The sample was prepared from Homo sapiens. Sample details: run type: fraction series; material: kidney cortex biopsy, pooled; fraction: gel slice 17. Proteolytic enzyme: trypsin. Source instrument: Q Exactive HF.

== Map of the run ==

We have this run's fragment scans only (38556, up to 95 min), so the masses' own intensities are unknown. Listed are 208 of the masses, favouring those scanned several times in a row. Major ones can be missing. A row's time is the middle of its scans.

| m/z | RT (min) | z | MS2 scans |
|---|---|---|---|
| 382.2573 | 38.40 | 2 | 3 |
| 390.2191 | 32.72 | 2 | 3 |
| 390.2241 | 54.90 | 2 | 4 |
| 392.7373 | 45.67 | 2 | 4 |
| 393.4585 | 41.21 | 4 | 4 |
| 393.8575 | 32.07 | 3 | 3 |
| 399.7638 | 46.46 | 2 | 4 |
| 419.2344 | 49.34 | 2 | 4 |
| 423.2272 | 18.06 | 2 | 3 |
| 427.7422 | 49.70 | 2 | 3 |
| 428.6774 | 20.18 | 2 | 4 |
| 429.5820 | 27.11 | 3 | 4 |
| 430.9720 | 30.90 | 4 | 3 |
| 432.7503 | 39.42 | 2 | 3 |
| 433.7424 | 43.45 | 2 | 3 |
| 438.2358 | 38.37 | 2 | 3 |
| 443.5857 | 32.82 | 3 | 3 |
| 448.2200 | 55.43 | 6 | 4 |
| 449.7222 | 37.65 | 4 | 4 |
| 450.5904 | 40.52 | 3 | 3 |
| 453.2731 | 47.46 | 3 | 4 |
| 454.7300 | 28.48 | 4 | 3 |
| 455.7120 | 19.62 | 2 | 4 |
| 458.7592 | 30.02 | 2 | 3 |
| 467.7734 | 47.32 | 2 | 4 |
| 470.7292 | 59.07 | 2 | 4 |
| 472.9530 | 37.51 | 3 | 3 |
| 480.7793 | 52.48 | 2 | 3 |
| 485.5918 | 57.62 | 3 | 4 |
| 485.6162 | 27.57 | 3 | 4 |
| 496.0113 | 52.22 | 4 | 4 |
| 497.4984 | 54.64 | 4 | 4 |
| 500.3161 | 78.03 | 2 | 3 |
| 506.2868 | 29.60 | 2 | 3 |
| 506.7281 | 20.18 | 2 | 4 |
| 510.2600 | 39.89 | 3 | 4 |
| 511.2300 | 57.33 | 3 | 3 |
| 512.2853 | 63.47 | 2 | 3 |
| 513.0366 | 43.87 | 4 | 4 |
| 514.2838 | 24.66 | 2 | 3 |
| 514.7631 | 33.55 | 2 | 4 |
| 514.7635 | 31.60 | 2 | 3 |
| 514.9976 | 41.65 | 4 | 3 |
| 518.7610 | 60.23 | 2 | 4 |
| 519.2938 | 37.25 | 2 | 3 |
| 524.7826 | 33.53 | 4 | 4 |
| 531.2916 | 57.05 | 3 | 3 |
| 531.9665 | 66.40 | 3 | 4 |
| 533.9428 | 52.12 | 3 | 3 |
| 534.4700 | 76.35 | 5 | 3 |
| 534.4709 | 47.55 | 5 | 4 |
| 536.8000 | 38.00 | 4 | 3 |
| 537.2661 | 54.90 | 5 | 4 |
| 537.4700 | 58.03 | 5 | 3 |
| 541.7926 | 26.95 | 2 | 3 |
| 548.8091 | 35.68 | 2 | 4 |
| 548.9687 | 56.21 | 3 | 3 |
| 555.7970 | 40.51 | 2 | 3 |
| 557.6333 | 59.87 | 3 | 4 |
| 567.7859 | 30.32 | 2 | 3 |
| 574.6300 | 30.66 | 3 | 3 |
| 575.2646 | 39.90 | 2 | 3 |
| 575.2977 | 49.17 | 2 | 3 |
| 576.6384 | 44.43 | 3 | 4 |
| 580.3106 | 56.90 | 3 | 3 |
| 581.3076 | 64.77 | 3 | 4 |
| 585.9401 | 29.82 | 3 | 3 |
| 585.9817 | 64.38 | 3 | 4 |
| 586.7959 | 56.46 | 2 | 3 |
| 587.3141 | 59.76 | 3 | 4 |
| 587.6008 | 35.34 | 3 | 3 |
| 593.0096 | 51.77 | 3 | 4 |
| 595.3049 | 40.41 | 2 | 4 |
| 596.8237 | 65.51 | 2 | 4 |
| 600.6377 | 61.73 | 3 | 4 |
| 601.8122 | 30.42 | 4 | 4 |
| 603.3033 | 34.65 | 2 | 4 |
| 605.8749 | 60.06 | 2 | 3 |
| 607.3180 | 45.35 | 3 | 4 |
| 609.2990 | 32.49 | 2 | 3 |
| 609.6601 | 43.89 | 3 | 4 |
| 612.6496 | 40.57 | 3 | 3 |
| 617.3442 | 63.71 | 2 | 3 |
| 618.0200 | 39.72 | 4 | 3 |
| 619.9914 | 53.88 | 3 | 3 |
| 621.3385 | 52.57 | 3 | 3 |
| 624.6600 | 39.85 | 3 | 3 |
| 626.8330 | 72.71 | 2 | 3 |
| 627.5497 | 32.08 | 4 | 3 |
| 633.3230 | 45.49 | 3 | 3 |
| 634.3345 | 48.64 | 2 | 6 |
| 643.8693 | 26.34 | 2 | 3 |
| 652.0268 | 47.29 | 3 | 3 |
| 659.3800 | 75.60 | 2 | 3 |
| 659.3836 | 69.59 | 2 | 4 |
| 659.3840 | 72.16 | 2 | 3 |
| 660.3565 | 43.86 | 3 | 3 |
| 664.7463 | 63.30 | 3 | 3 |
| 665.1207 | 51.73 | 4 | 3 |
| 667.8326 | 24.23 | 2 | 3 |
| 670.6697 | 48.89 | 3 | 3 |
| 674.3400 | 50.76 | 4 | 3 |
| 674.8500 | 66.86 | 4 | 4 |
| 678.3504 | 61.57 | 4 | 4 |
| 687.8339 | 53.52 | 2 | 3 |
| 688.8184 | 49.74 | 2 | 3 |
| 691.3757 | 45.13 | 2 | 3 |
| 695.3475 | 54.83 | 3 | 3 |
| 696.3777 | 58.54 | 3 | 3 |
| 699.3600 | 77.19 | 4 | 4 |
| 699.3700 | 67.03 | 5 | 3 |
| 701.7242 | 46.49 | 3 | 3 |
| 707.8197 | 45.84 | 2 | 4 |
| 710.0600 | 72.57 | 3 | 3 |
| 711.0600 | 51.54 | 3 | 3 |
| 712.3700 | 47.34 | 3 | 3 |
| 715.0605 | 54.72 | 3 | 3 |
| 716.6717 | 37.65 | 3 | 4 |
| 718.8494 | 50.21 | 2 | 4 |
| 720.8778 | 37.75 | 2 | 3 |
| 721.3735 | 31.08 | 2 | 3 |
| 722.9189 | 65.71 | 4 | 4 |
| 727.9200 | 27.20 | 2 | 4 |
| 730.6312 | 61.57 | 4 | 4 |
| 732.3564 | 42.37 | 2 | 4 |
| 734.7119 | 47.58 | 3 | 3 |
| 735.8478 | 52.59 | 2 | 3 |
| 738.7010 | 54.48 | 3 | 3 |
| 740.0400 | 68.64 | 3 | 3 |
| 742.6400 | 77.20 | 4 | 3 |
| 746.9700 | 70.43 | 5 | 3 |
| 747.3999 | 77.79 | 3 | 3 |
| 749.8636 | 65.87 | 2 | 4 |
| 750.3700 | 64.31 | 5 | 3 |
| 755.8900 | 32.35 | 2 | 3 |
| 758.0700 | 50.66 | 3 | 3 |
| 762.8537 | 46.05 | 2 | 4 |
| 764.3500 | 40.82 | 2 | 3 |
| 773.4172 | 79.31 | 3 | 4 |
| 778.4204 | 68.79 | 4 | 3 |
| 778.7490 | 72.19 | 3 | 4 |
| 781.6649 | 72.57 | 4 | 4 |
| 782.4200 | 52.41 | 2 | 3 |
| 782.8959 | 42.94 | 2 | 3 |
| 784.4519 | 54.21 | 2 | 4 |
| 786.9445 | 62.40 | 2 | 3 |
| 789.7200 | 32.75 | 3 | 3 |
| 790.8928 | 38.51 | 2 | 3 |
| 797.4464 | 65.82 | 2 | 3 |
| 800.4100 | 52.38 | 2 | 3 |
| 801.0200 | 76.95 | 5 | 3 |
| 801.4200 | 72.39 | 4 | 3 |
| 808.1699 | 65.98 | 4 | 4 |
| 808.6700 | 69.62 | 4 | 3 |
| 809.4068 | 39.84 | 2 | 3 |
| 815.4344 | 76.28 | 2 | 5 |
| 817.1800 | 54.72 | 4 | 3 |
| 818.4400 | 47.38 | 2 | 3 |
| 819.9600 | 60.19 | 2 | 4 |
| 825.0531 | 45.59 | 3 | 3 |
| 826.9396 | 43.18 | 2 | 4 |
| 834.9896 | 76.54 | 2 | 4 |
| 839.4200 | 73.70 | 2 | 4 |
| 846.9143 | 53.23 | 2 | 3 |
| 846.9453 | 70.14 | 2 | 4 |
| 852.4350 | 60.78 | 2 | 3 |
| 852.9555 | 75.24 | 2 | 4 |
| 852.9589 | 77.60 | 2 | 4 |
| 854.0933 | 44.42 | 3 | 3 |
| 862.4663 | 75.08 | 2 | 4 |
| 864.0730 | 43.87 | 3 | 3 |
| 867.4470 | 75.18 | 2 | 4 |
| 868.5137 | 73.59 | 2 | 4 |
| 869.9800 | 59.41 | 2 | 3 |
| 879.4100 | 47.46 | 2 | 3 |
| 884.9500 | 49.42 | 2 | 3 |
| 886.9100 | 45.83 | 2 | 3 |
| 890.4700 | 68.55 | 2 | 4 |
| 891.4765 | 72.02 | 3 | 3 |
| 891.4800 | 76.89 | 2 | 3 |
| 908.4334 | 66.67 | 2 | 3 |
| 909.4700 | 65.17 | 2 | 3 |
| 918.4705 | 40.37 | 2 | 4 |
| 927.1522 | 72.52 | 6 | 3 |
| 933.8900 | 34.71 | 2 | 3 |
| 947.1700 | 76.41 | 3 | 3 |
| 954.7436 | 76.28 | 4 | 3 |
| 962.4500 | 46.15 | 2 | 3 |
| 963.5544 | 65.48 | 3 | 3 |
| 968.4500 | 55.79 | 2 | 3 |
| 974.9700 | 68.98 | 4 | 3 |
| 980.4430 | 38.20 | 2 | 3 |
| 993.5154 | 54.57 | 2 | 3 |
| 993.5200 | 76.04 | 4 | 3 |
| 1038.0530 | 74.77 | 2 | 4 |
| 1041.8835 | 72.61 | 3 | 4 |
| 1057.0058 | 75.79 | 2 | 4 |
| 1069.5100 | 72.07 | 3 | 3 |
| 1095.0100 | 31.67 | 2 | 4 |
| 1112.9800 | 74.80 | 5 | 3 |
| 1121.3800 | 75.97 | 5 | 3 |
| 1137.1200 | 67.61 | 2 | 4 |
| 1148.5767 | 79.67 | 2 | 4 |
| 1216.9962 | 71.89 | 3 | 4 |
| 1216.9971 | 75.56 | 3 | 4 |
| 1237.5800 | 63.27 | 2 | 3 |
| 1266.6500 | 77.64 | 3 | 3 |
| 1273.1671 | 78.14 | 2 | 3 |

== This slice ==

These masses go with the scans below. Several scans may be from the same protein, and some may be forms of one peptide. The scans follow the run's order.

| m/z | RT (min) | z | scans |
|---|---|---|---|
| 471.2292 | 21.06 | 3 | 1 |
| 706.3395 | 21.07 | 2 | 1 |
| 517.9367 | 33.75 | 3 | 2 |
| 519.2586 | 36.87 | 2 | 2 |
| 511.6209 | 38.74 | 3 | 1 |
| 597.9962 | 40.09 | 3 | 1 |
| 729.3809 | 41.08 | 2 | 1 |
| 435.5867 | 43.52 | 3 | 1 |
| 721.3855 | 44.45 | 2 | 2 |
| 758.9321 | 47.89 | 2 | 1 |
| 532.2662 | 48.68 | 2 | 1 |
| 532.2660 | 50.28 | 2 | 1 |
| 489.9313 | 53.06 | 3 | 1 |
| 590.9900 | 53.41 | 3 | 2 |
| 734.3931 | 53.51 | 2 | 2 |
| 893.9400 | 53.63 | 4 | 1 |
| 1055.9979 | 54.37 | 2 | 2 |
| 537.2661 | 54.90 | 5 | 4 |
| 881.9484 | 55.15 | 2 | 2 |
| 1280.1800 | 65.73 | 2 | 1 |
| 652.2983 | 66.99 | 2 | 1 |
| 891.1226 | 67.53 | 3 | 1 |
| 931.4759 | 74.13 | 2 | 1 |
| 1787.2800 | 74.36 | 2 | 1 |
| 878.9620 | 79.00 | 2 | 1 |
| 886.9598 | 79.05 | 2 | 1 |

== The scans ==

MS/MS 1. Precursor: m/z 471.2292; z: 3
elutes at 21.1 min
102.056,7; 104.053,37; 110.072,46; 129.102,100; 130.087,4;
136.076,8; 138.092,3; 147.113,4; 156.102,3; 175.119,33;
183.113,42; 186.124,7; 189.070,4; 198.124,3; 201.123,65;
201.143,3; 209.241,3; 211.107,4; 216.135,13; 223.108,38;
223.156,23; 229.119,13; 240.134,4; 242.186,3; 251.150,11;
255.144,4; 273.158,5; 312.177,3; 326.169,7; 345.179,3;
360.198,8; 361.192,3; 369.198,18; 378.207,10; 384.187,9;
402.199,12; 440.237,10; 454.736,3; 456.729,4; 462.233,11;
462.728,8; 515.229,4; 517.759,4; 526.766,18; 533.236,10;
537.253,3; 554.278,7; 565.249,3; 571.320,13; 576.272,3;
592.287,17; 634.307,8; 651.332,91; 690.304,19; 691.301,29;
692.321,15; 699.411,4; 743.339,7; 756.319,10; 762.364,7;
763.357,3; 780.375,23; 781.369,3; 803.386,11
Assigned peaks:
- y1, 175.119
- y2, 312.177
- y3, 369.198
- y4, 440.237
- y5, 554.278
- y6, 651.332
- y6++, 326.169
- y7, 780.375
- y8++, 454.736
- y10++, 526.766
- y11++, 592.287
- b2, 229.119
- y5-NH3, 537.253
- y6-NH3, 634.307
- y7-H2O, 762.364
- y7-NH3, 763.357
- y10-H2O++, 517.759
- b2-H2O, 211.107
- b7-H2O, 743.339
- a1, 102.056
- a2, 201.123
- internal-MG, 189.070
- internal-SK-H2O, 198.124
- internal-SK, 216.135
- internal-GSK-H2O, 255.144
- internal-GSK, 273.158
- internal-SKE, 345.179
- internal-GSKE, 402.199
- imm(M), 104.053
- imm(H), 110.072
Peptide call: EVMGSKEPNAGHR (near certain, 99%)

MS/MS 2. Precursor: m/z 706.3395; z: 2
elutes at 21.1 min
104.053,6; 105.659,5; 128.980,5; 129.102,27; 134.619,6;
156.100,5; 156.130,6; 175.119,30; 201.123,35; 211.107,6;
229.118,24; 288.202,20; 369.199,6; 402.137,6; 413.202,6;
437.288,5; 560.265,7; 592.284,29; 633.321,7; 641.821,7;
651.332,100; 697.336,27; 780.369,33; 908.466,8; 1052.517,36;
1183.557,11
The same neutral mass as scan 1, at another charge and at about the same time. Shared peaks include scan 1's b2, y1, y3, y6, y7 and y11++.
Assigned peaks:
- y1, 175.119
- y3, 369.199
- y6, 651.332
- y7, 780.369
- y8, 908.466
- y10, 1052.517
- y11, 1183.557
- y11++, 592.284
- y12++, 641.821
- b2, 229.118
- b2-H2O, 211.107
- a2, 201.123
- precursor-H2O++, 697.336
- imm(M), 104.053
Peptide call: EVMGSKEPNAGHR (near certain, 99%)

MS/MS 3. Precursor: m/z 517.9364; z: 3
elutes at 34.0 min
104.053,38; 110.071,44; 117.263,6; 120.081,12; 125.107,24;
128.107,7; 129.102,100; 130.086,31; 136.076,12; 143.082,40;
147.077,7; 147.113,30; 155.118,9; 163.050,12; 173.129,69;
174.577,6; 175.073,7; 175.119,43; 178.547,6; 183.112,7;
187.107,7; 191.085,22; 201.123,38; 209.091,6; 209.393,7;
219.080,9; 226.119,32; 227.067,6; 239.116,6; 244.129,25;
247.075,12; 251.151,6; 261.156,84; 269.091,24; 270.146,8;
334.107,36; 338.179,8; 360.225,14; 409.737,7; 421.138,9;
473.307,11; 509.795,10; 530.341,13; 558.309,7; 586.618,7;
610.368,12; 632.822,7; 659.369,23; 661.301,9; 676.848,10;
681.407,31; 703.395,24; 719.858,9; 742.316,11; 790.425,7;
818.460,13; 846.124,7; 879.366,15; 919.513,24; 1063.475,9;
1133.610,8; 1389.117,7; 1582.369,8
Assigned peaks:
- y1, 147.113
- y2, 261.156
- y3, 360.225
- y4, 473.307
- y5, 610.368
- y6, 681.407
- y7, 818.460
- y7++, 409.737
- y8, 919.513
- y9++, 509.795
- y10, 1133.610
- y11++, 632.822
- y13++, 719.858
- b2, 201.123
- y1-H2O, 129.102
- y1-NH3, 130.086
- y2-NH3, 244.129
- y10-H2O++, 558.309
- b2-H2O, 183.112
- b3-H2O, 270.146
- a2, 173.129
- internal-SS-CO, 147.077
- internal-SS, 175.073
- internal-SM-CO, 191.085
- internal-SM, 219.080
- internal-TH, 239.116
- internal-MD, 247.075
- internal-HL, 251.151
- internal-SMD, 334.107
- internal-SSMD, 421.138
- imm(M), 104.053
- imm(H), 110.071
Peptide call: LSSMDVTHAHLVNK (near certain, 99%)

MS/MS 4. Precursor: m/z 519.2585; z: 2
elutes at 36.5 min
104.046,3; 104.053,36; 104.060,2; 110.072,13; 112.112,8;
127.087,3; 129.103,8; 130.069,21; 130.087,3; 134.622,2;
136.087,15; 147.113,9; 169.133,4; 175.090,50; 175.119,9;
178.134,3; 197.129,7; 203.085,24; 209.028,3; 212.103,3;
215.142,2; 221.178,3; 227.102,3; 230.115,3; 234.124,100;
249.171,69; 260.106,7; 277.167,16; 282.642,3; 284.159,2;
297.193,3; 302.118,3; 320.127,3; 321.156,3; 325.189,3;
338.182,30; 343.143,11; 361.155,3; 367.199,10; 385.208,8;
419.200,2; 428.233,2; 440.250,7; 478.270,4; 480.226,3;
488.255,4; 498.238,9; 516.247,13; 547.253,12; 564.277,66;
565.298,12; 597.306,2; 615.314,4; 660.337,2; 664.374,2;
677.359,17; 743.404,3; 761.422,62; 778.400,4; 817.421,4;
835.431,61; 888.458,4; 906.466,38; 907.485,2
Assigned peaks:
- y1, 175.119
- y2, 338.182
- y4, 564.277
- y4++, 282.642
- y5, 677.359
- y7, 835.431
- y8, 906.466
- b2, 203.085
- b3, 260.106
- b4, 361.155
- y2-NH3, 321.156
- y4-NH3, 547.253
- y5-NH3, 660.337
- y7-H2O, 817.421
- y8-H2O, 888.458
- b4-H2O, 343.143
- a2, 175.090
- internal-AGT-H2O, 212.103
- internal-PE, 227.102
- internal-AGT, 230.115
- imm(M), 104.053
Peptide call: MAGTLPEYR (near certain, 99%)

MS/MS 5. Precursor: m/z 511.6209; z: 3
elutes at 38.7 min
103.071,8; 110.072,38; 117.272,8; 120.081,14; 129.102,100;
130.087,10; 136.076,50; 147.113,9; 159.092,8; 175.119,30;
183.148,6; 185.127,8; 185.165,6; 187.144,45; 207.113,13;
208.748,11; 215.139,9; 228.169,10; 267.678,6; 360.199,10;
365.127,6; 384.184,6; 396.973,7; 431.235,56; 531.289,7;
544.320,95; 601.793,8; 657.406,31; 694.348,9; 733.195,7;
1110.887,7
Assigned peaks:
- y1, 175.119
- y3, 360.199
- y4, 431.235
- y5, 544.320
- y6, 657.406
- b2, 228.169
Peptide call: VKTLAM[Oxidation]DTILANAR (very likely, 90%)

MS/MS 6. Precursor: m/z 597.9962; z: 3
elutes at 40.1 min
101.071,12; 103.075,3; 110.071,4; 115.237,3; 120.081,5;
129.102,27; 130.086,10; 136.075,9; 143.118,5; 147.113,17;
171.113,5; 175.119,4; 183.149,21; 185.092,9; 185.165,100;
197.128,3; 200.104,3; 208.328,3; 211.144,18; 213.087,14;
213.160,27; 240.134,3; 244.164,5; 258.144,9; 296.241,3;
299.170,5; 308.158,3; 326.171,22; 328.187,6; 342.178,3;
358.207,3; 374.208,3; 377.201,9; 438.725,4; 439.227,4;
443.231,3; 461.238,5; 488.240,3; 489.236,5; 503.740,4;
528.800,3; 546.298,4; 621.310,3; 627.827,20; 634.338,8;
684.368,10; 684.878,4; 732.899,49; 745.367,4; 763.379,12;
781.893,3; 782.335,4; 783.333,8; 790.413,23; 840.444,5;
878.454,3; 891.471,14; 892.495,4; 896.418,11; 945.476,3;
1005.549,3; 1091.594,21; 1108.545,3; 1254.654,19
Assigned peaks:
- y1, 147.113
- y3, 377.201
- y5, 634.338
- y6, 763.379
- y7, 891.471
- y9, 1091.594
- y9++, 546.298
- y10, 1254.654
- y10++, 627.827
- y11++, 684.368
- y12++, 732.899
- y13++, 790.413
- b2, 213.160
- b3, 328.187
- y1-H2O, 129.102
- y1-NH3, 130.086
- y2-H2O, 258.144
- y4-H2O, 488.240
- y6-H2O, 745.367
- y13-NH3++, 781.893
- a2, 185.165
- internal-PL-CO, 183.149
- internal-DP-CO, 185.092
- internal-PL, 211.144
- internal-DP, 213.087
- internal-DPL, 326.171
- internal-PLY, 374.208
- internal-PLYS, 461.238
- internal-DPLY, 489.236
- imm(Y), 136.075
Peptide call: LVDPLYSIKEKETEK (near certain, 99%)

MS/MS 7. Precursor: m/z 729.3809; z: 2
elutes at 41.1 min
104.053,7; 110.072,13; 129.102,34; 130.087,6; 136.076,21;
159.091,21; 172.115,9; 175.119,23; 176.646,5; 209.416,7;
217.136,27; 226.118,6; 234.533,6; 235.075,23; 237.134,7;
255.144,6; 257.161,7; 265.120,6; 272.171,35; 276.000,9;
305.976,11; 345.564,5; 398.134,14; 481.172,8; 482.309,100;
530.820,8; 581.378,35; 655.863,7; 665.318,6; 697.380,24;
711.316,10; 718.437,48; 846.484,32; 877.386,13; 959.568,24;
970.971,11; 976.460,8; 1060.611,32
Assigned peaks:
- y1, 175.119
- y2, 272.171
- y4, 482.309
- y5, 581.378
- y6, 718.437
- y7, 846.484
- y8, 959.568
- y9, 1060.611
- y9++, 530.820
- y11++, 655.863
- b2, 235.075
- b3, 398.134
- b7, 877.386
- b8, 976.460
- y2-NH3, 255.144
- b4-H2O, 481.172
- precursor-CH4SO++, 697.380
- internal-HV, 237.134
- internal-YT, 265.120
- imm(M), 104.053
- imm(H), 110.072
- imm(Y), 136.076
Peptide call: M[Oxidation]SYTLQHVPIPR (near certain, 99%)

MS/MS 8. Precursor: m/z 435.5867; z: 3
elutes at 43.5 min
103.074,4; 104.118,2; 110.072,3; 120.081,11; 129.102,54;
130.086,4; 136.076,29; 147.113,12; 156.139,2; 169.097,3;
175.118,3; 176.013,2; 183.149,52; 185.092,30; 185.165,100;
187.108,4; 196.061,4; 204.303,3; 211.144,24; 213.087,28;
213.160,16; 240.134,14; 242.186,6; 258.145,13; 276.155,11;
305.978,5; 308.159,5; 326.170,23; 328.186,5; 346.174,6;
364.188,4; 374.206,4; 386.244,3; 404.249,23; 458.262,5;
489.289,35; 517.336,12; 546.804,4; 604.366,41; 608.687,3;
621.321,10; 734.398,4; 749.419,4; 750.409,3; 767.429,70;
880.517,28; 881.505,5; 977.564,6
Against scan 6, this peptide measures about 487.23 Da lighter. Recurring here: that scan's b2, b3 and y1. Shifted by that mass, divided by the ion's charge: scan 6's y6 to 276.155 (y2 here), y7 to 404.249 (y3 here), y9 to 604.366 (y5 here), y10 to 767.429 (y6 here), y12++ to 489.289 (y8++ here).
Assigned peaks:
- y1, 147.113
- y2, 276.155
- y3, 404.249
- y4, 517.336
- y5, 604.366
- y6, 767.429
- y7, 880.517
- y8, 977.564
- y8++, 489.289
- y9++, 546.804
- b2, 213.160
- b3, 328.186
- y1-H2O, 129.102
- y1-NH3, 130.086
- y2-H2O, 258.145
- y3-H2O, 386.244
- y6-H2O, 749.419
- y6-NH3, 750.409
- a2, 185.165
- internal-PL-CO, 183.149
- internal-DP-CO, 185.092
- internal-PL, 211.144
- internal-DP, 213.087
- internal-IK, 242.186
- internal-DPL, 326.170
- internal-LYS-H2O, 346.174
- internal-LYS, 364.188
- internal-PLY, 374.206
- internal-SIKE, 458.262
- imm(Y), 136.076
Peptide call: LVDPLYSIKEK (near certain, 99%)

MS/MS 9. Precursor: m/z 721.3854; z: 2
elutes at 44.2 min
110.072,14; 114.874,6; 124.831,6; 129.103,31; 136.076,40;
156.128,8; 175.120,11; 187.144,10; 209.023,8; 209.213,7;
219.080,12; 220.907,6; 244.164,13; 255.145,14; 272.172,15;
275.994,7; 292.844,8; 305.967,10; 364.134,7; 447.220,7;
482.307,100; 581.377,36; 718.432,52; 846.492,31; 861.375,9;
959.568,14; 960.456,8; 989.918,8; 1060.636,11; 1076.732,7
Compared with scan 7, this peptide measures about 15.99 Da lighter. The peaks in common include that scan's y1, y2, y4, y5, y6, y7 and y8. Moved by the same mass: that scan's b2 to 219.080, b8 to 960.456.
Assigned peaks:
- y1, 175.120
- y2, 272.172
- y4, 482.307
- y5, 581.377
- y6, 718.432
- y7, 846.492
- y8, 959.568
- y9, 1060.636
- b2, 219.080
- b8, 960.456
- y2-NH3, 255.145
- b3-H2O, 364.134
- imm(H), 110.072
- imm(Y), 136.076
Peptide call: MSYTLQHVPIPR (near certain, 99%)

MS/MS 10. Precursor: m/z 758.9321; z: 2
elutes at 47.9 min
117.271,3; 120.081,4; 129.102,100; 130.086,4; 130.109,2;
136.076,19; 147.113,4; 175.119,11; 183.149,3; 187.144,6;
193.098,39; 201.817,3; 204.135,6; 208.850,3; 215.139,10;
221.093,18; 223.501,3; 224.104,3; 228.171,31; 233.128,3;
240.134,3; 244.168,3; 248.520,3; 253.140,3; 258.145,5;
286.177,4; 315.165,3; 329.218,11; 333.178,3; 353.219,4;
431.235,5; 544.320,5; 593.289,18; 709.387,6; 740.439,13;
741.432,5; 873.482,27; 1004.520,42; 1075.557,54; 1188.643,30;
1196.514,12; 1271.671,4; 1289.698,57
Relative to scan 5, this peptide measures about 15.99 Da lighter. Shared peaks include scan 5's b2, y1, y4 and y5.
Assigned peaks:
- y1, 175.119
- y4, 431.235
- y5, 544.320
- y8, 873.482
- y9, 1004.520
- y10, 1075.557
- y11, 1188.643
- y12, 1289.698
- b2, 228.171
- b3, 329.218
- y7-H2O, 740.439
- y7-NH3, 741.432
- y12-H2O, 1271.671
- internal-TL-CO, 187.144
- internal-TL, 215.139
- internal-TLA, 286.177
Peptide call: VKTLAMDTILANAR (near certain, 99%)

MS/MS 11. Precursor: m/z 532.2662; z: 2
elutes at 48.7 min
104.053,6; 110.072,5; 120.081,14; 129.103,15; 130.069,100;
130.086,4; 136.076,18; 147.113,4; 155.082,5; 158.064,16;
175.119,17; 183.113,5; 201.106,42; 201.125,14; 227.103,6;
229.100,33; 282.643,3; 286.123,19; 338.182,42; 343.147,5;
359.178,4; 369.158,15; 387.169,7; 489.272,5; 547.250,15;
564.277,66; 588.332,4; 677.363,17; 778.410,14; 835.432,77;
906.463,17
Compared with scan 4, the neutral mass is about 26.02 Da heavier. The peaks in common include that scan's y1, y2, y4, y4++, y5, y7 and y8. Shifted by that mass: scan 4's b2 to 229.100, b3 to 286.123, b4 to 387.169.
Assigned peaks:
- y1, 175.119
- y2, 338.182
- y4, 564.277
- y4++, 282.643
- y5, 677.363
- y6, 778.410
- y7, 835.432
- y8, 906.463
- b1, 158.064
- b2, 229.100
- b3, 286.123
- b4, 387.169
- y4-NH3, 547.250
- b4-H2O, 369.158
- a1, 130.069
- a2, 201.106
- internal-PE, 227.103
- imm(M), 104.053
- imm(Y), 136.076
Peptide call: [Delta:H(2)C(2)]-MAGTLPEYR (very likely, 90%)

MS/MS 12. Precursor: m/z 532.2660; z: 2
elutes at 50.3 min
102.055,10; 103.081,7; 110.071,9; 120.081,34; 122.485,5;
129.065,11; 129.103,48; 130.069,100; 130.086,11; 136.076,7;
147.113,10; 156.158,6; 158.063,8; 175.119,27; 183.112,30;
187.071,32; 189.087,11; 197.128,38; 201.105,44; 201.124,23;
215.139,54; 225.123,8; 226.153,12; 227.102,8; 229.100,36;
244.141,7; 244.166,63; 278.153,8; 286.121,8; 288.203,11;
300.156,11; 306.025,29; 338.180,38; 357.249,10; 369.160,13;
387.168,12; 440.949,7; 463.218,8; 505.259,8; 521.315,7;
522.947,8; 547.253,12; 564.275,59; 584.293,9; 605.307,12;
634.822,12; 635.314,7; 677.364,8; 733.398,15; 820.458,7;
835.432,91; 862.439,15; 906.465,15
Same precursor as scan 11, but 2 min later. Shared peaks include scan 11's b3, b4, y1, y2, y4, y5, y7 and y8.
Assigned peaks:
- y1, 175.119
- y2, 338.180
- y4, 564.275
- y5, 677.364
- y7, 835.432
- y8, 906.465
- b1, 158.063
- b2, 229.100
- b3, 286.121
- b4, 387.168
- y4-NH3, 547.253
- b4-H2O, 369.160
- a1, 130.069
- a2, 201.105
- internal-AG, 129.065
- internal-TL-H2O, 197.128
- internal-TL, 215.139
- internal-PE, 227.102
- imm(E), 102.055
- imm(Y), 136.076
Peptide call: [Delta:H(2)C(2)]-MAGTLPEYR (very likely, 85%)

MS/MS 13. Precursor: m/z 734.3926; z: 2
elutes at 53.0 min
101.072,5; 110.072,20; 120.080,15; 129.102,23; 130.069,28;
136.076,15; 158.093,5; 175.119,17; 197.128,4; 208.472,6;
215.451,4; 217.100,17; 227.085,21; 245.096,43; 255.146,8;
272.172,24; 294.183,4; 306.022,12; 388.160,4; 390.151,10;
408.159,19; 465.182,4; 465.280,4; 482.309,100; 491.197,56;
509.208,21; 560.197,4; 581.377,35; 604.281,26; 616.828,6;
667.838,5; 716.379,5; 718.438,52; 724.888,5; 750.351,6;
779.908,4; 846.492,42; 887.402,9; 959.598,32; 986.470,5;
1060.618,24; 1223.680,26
Relative to scan 9, this peptide measures about 26.01 Da heavier. Shared peaks include that scan's y1, y2, y4, y5, y6, y7 and y9. Shifted by that mass: scan 9's b2 to 245.096, b8 to 986.470.
Assigned peaks:
- y1, 175.119
- y2, 272.172
- y4, 482.309
- y5, 581.377
- y6, 718.438
- y7, 846.492
- y9, 1060.618
- y10, 1223.680
- b2, 245.096
- b3, 408.159
- b4, 509.208
- b6, 750.351
- b7, 887.402
- b8, 986.470
- y1-NH3, 158.093
- y2-NH3, 255.146
- y4-NH3, 465.280
- b2-H2O, 227.085
- b3-H2O, 390.151
- b4-H2O, 491.197
- b5-H2O, 604.281
- a1, 130.069
- a2, 217.100
- internal-VP, 197.128
- imm(Q), 101.072
- imm(H), 110.072
- imm(Y), 136.076
Peptide call: [Delta:H(2)C(2)]-MSYTLQHVPIPR (very likely, 90%)

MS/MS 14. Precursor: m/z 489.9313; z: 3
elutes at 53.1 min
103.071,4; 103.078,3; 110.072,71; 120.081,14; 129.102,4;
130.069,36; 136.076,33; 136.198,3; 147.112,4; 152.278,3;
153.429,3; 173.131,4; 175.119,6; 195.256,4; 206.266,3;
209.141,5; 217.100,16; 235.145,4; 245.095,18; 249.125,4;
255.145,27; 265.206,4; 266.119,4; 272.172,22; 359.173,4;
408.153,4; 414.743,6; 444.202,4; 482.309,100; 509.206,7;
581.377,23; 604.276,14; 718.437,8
The same neutral mass as scan 13, in a different charge state and at about the same time. The peaks in common include scan 13's b2, b4, y1, y2, y4, y5 and y6.
Assigned peaks:
- y1, 175.119
- y2, 272.172
- y4, 482.309
- y5, 581.377
- y6, 718.437
- b2, 245.095
- b4, 509.206
- y2-NH3, 255.145
- b5-H2O, 604.276
- a1, 130.069
- a2, 217.100
- imm(H), 110.072
- imm(Y), 136.076
Peptide call: [Delta:H(2)C(2)]-MSYTLQHVPIPR (very likely, 85%)

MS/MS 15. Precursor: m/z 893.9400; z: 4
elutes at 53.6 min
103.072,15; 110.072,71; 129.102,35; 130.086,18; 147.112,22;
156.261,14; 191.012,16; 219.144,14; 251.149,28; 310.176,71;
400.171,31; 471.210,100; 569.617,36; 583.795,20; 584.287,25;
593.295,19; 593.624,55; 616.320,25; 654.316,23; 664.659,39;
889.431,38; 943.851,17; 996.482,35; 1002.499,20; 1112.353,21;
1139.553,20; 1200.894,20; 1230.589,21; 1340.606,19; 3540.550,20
Assigned peaks:
- y1, 147.112
- y9, 1139.553
- b2, 251.149
- b5, 616.320
- b11++, 654.316
- b15+++, 569.617
- b16++, 889.431
- b16+++, 593.295
- b18++, 996.482
- b18+++, 664.659
- y1-H2O, 129.102
- y1-NH3, 130.086
- imm(H), 110.072
- b16+++ isotope, 593.624
Peptide call: HIDIHPENTHILDGNAVDLQAEC[Carbamidomethyl]DAFEEKIK via the M+1 peak (very likely, 90%)

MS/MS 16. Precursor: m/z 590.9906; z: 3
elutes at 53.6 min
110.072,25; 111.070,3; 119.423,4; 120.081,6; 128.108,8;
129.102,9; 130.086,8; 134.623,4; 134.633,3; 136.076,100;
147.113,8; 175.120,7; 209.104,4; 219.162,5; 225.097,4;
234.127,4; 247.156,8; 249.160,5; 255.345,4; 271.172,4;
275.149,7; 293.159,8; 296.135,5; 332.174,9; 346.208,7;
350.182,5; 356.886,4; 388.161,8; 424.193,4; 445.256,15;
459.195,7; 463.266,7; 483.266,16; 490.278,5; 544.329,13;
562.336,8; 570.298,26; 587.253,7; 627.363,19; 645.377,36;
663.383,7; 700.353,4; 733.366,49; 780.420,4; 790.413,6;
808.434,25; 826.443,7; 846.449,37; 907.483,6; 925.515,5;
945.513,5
Assigned peaks:
- y1, 147.113
- y3, 346.208
- y4, 483.266
- y5, 570.298
- y6, 733.366
- y7, 846.449
- y8, 945.513
- y14++, 808.434
- b2, 293.159
- b3, 350.182
- b4, 463.266
- b5, 562.336
- b6, 663.383
- b7, 826.443
- b8, 925.515
- y1-H2O, 129.102
- y1-NH3, 130.086
- b2-H2O, 275.149
- b3-H2O, 332.174
- b4-H2O, 445.256
- b5-H2O, 544.329
- b6-H2O, 645.377
- a1, 128.108
- internal-HA, 209.104
- internal-SH, 225.097
- internal-SHA, 296.135
- internal-YSH, 388.161
- internal-SHAQ, 424.193
- internal-YSHA, 459.195
- imm(H), 110.072
- imm(Y), 136.076
Peptide call: [Acetyl]-LHGLVTYVIYSHAQK (very likely, 85%)

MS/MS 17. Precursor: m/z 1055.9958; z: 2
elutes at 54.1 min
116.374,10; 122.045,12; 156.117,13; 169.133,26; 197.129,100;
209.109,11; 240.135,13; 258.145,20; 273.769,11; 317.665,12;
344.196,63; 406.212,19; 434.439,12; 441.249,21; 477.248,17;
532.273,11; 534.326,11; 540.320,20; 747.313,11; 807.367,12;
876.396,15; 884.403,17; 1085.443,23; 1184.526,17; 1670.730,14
Assigned peaks:
- y3, 406.212
- y4, 477.248
- y7, 807.367
- y10, 1184.526
- y14, 1670.730
- y15++, 884.403
- b2, 197.129
- b3, 344.196
- b4, 441.249
- b5, 540.320
- y2-NH3, 258.145
- a2, 169.133
Peptide call: [Delta:H(2)C(2)]-LGFPVYSHVDYSNEAMQK (very likely, 90%)

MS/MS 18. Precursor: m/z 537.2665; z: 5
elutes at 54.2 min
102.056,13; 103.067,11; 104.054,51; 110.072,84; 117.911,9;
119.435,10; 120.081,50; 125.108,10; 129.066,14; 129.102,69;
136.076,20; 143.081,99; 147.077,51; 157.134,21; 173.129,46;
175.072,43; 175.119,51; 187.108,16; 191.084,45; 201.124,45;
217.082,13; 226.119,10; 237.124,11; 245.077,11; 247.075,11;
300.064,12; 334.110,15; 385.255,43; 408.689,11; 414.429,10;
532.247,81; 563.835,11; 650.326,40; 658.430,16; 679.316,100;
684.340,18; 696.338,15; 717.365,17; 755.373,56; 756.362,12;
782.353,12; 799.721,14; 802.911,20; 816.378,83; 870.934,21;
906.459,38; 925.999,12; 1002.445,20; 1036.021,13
Assigned peaks:
- y1, 175.119
- y5, 532.247
- y6, 679.316
- y7, 816.378
- y7++, 408.689
- y8, 1002.445
- y11++, 696.338
- y14++, 870.934
- y15++, 906.459
- y16+++, 650.326
- y19+++, 755.373
- b2, 201.124
- a2, 173.129
- internal-SS-CO, 147.077
- internal-SS, 175.072
- internal-MD, 247.075
- imm(E), 102.056
- imm(M), 104.054
- imm(H), 110.072
- imm(F), 120.081
Peptide call: LSSMDVTHAHLVNKFWHFGGNER (near certain, 99%)

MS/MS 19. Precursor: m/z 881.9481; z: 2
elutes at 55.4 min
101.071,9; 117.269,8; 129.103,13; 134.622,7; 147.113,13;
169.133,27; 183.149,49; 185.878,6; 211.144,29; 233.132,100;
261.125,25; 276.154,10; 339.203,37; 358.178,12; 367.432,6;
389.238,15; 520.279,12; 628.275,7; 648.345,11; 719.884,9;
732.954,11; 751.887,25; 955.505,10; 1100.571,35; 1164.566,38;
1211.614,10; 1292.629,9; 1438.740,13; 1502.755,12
Assigned peaks:
- y1, 147.113
- y2, 276.154
- y3, 389.238
- y4, 520.279
- y10, 1164.566
- y11, 1292.629
- y13, 1502.755
- y13++, 751.887
- b2, 261.125
- b3, 358.178
- y1-H2O, 129.103
- y10-CH4SO, 1100.571
- y13-CH4SO++, 719.884
- a2, 233.132
- internal-LP-CO, 183.149
- internal-LP, 211.144
- internal-PLQ, 339.203
- imm(Q), 101.071
Peptide call: M[Oxidation]LPLQGAQM[Oxidation]LQMLEK (near certain, 98%)

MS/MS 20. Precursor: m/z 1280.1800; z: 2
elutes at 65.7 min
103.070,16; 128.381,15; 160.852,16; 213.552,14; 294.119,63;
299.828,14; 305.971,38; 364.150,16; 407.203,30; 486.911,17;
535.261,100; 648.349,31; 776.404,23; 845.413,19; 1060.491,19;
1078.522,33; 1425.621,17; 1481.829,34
Assigned peaks:
- y14, 1481.829
- b2, 294.119
- b3, 407.203
- b4, 535.261
- b5, 648.349
- b6, 776.404
- b9, 1078.522
- b15++, 845.413
Peptide call: [Formyl]-QHLQIQSSQPSLNEAIQNLAAIK (toss-up, 40%)

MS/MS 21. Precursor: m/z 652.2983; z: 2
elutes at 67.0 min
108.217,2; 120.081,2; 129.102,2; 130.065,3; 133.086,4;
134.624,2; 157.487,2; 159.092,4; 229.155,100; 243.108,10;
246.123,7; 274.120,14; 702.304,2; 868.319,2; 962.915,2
Assigned peaks:
- y2, 229.155
- b2, 274.120
- b5, 702.304
- a2, 246.123
- internal-NQ, 243.108
- imm(W), 159.092
Peptide call: SWNQWNC[Carbamidomethyl]VPL (very likely, 90%)

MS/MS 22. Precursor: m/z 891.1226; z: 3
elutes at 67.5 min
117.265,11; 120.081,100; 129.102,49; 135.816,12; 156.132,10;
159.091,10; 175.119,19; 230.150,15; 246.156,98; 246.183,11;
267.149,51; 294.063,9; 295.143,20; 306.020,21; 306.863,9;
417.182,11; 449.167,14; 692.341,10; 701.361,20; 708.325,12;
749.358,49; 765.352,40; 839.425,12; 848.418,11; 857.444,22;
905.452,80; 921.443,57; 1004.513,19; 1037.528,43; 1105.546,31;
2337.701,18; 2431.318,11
Assigned peaks:
- y1, 175.119
- y2, 246.156
- y6, 692.341
- y7, 749.358
- y8, 848.418
- y9, 905.452
- y10, 1004.513
- y11, 1105.546
- b2, 295.143
- b9, 1037.528
- b8-NH3, 921.443
- a2, 267.149
- internal-TK, 230.150
- internal-PTM[Oxidation]A, 417.182
- internal-FDGE, 449.167
- imm(F), 120.081
Peptide call: FFDGELTKVPTM[Oxidation]ALTVGVGTVMDAR (very likely, 90%)

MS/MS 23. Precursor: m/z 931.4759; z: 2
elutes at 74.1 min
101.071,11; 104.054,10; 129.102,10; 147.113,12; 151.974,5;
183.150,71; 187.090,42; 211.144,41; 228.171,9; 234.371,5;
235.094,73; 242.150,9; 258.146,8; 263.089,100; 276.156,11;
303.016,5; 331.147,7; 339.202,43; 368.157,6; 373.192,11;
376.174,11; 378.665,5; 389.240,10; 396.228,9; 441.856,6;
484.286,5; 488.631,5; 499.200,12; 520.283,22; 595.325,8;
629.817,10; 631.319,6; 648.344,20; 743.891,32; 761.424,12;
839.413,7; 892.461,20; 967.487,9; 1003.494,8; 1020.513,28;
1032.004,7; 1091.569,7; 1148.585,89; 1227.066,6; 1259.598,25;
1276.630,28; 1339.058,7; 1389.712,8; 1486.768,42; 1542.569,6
Against scan 19, the neutral mass is about 99.06 Da heavier. Recurring here: that scan's y1, y2, y3 and y4.
Assigned peaks:
- y1, 147.113
- y2, 276.156
- y3, 389.240
- y4, 520.283
- y5, 648.344
- y6, 761.424
- y7, 892.461
- y8, 1020.513
- y9, 1091.569
- y10, 1148.585
- y11, 1276.630
- y12, 1389.712
- y13, 1486.768
- y13++, 743.891
- b2, 263.089
- b3, 376.174
- y1-H2O, 129.102
- y2-H2O, 258.146
- y5-NH3, 631.319
- y8-NH3, 1003.494
- y11-NH3, 1259.598
- y11-H2O++, 629.817
- a2, 235.094
- internal-LP-CO, 183.150
- internal-LP, 211.144
- internal-LQ, 242.150
- internal-PLQ, 339.202
- internal-QML, 373.192
- internal-PLQG, 396.228
- internal-PLQGAQ, 595.325
- imm(Q), 101.071
- imm(M), 104.054
Peptide call: MMLPLQGAQMLQMLEK (near certain, 99%)

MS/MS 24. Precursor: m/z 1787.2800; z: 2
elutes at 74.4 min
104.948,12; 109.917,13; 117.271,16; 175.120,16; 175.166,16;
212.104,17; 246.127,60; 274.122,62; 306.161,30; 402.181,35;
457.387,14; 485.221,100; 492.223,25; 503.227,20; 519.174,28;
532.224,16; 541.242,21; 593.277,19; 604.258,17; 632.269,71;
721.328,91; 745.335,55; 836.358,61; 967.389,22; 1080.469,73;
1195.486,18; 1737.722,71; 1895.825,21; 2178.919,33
Assigned peaks:
- y1, 175.120
- y2, 306.161
- y4, 492.223
- y5, 593.277
- y6, 721.328
- y7, 836.358
- y8, 967.389
- y9, 1080.469
- y10, 1195.486
- y14, 1737.722
- y16, 1895.825
- y19, 2178.919
- b2, 274.122
- b3, 402.181
- b4, 503.227
- b4-H2O, 485.221
- a2, 246.127
- internal-PTC[Carbamidomethyl]C[Carbamidomethyl]LL, 745.335
Peptide call: C[Carbamidomethyl]IQTFPTC[Carbamidomethyl]C[Carbamidomethyl]LLGPEGTPVC[Carbamidomethyl]WDLMDQTGEMR via the M+1 peak (near certain, 99%)

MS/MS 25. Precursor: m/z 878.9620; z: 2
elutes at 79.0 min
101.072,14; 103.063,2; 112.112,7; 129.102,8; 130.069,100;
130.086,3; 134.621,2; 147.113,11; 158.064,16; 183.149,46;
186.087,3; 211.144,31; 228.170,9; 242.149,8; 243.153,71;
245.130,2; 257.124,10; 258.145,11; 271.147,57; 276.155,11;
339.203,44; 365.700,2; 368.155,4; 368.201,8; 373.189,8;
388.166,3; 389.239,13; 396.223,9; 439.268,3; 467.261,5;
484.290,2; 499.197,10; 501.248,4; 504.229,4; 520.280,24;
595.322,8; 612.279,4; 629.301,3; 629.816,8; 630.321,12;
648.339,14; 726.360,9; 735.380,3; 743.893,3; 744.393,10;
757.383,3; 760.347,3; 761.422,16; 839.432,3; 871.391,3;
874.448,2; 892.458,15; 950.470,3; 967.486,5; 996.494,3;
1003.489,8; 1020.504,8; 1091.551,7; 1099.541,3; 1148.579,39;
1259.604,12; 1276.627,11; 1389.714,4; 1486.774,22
Relative to scan 19, this peptide measures about 5.97 Da lighter. Recurring here: that scan's y1, y2, y3 and y4.
Assigned peaks:
- y1, 147.113
- y2, 276.155
- y3, 389.239
- y4, 520.280
- y5, 648.339
- y6, 761.422
- y7, 892.458
- y9, 1091.551
- y10, 1148.579
- y11, 1276.627
- y12, 1389.714
- y13, 1486.774
- y13++, 743.893
- b1, 158.064
- b2, 271.147
- b3, 368.201
- b9, 996.494
- y1-H2O, 129.102
- y1-NH3, 130.086
- y2-H2O, 258.145
- y5-H2O, 630.321
- y6-NH3, 744.393
- y7-H2O, 874.448
- y8-NH3, 1003.489
- y11-NH3, 1259.604
- y11-H2O++, 629.816
- y13-NH3++, 735.380
- a1, 130.069
- a2, 243.153
- internal-LP-CO, 183.149
- internal-QG, 186.087
- internal-LP, 211.144
- internal-LQ, 242.149
- internal-ML, 245.130
- internal-QGA, 257.124
- internal-PLQ, 339.203
- internal-QML, 373.189
- internal-GAQM, 388.166
- internal-PLQG, 396.223
- internal-PLQGA, 467.261
- internal-QMLQ, 501.248
- internal-MLQM, 504.229
- internal-PLQGAQ, 595.322
- imm(Q), 101.072
Peptide call: [Delta:H(2)C(2)]-MLPLQGAQMLQMLEK (very likely, 90%)

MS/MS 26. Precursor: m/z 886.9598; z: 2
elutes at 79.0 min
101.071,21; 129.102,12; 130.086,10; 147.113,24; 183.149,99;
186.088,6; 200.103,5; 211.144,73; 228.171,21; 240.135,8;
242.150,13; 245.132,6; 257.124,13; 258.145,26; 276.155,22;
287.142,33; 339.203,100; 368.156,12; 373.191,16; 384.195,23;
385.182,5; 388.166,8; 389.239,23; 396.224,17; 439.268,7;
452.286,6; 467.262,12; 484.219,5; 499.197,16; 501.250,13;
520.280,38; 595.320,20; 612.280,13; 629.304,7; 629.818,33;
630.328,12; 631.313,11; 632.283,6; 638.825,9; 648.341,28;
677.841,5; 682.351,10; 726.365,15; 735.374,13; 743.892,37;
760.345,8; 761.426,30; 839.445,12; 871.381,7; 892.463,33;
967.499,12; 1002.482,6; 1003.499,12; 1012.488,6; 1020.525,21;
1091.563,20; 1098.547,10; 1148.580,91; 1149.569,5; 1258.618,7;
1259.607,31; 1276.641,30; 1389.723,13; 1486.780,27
Relative to scan 19, this peptide measures about 10.02 Da heavier. Shared peaks include scan 19's y1, y2, y3 and y4.
Assigned peaks:
- y1, 147.113
- y2, 276.155
- y3, 389.239
- y4, 520.280
- y5, 648.341
- y6, 761.426
- y7, 892.463
- y8, 1020.525
- y9, 1091.563
- y10, 1148.580
- y11, 1276.641
- y11++, 638.825
- y12, 1389.723
- y13, 1486.780
- y13++, 743.892
- b2, 287.142
- b3, 384.195
- b6, 682.351
- b9, 1012.488
- y1-H2O, 129.102
- y1-NH3, 130.086
- y2-H2O, 258.145
- y5-H2O, 630.328
- y5-NH3, 631.313
- y8-NH3, 1003.499
- y11-H2O, 1258.618
- y11-NH3, 1259.607
- y11-H2O++, 629.818
- internal-LP-CO, 183.149
- internal-QG, 186.088
- internal-AQ, 200.103
- internal-LP, 211.144
- internal-LQ, 242.150
- internal-ML, 245.132
- internal-QGA, 257.124
- internal-PLQ, 339.203
- internal-QML, 373.191
- internal-QGAQ, 385.182
- internal-GAQM, 388.166
- internal-PLQG, 396.224
- internal-LPLQ, 452.286
- internal-PLQGA, 467.262
- internal-QMLQ, 501.250
- internal-PLQGAQ, 595.320
- imm(Q), 101.071
Peptide call: [Acetyl]-MLPLQGAQMLQMLEK (near certain, 99%)

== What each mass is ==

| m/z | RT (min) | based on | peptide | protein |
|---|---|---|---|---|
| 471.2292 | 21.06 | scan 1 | EVMGSKEPNAGHR | SIRT5 |
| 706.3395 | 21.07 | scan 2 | EVMGSKEPNAGHR | SIRT5 |
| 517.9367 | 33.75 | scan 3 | LSSMDVTHAHLVNK | GLYAT |
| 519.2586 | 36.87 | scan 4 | MAGTLPEYR | GLYAT |
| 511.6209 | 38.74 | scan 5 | VKTLAM[Oxidation]DTILANAR | GNPDA1 |
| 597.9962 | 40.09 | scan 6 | LVDPLYSIKEKETEK | GNPDA1 |
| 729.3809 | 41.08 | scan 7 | M[Oxidation]SYTLQHVPIPR | GLYAT |
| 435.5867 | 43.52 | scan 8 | LVDPLYSIKEK | GNPDA1 |
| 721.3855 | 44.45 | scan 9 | MSYTLQHVPIPR | GLYAT |
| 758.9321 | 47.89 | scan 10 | VKTLAMDTILANAR | GNPDA1 |
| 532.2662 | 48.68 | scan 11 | [Delta:H(2)C(2)]-MAGTLPEYR | GLYAT |
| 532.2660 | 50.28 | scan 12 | [Delta:H(2)C(2)]-MAGTLPEYR | GLYAT |
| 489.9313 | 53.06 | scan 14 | [Delta:H(2)C(2)]-MSYTLQHVPIPR | GLYAT |
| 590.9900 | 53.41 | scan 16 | [Acetyl]-LHGLVTYVIYSHAQK | GLYAT |
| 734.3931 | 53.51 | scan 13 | [Delta:H(2)C(2)]-MSYTLQHVPIPR | GLYAT |
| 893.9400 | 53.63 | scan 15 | HIDIHPENTHILDGNAVDLQAEC[Carbamidomethyl]DAFEEKIK via the M+1 peak | GNPDA1 |
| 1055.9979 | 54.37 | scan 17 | [Delta:H(2)C(2)]-LGFPVYSHVDYSNEAMQK | GLYAT |
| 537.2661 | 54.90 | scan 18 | LSSMDVTHAHLVNKFWHFGGNER | GLYAT |
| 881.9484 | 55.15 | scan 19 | M[Oxidation]LPLQGAQM[Oxidation]LQMLEK | GLYAT |
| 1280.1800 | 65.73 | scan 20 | [Formyl]-QHLQIQSSQPSLNEAIQNLAAIK (only a guess) | GLYAT, if the peptide is right |
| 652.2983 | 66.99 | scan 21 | SWNQWNC[Carbamidomethyl]VPL | GLYAT |
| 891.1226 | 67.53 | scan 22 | FFDGELTKVPTM[Oxidation]ALTVGVGTVMDAR | GNPDA1 |
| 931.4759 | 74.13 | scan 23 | MMLPLQGAQMLQMLEK | GLYAT |
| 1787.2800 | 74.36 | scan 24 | C[Carbamidomethyl]IQTFPTC[Carbamidomethyl]C[Carbamidomethyl]LLGPEGTPVC[Carbamidomethyl]WDLMDQTGEMR via the M+1 peak | GLYAT |
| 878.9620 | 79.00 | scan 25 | [Delta:H(2)C(2)]-MLPLQGAQMLQMLEK | GLYAT |
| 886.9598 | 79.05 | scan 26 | [Acetyl]-MLPLQGAQMLQMLEK | GLYAT |

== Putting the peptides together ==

- Scans 3, 4, 7, 9, 11, 12, 13, 14, 16, 17, 18, 19, 21, 23, 24, 25 and 26: 10 peptides of Glycine N-acyltransferase (GLYAT, Q6IB77). These scans cover residues 1-16, 170-192, 200-253 and 257-296 of its 296 residues. Scan 20 may belong here too.
- Scans 5, 6, 8, 10, 15 and 22: 5 peptides of Glucosamine-6-phosphate deaminase 1 (GNPDA1, P46926). These scans cover residues 96-126, 159-197 and 265-279 of its 289 residues.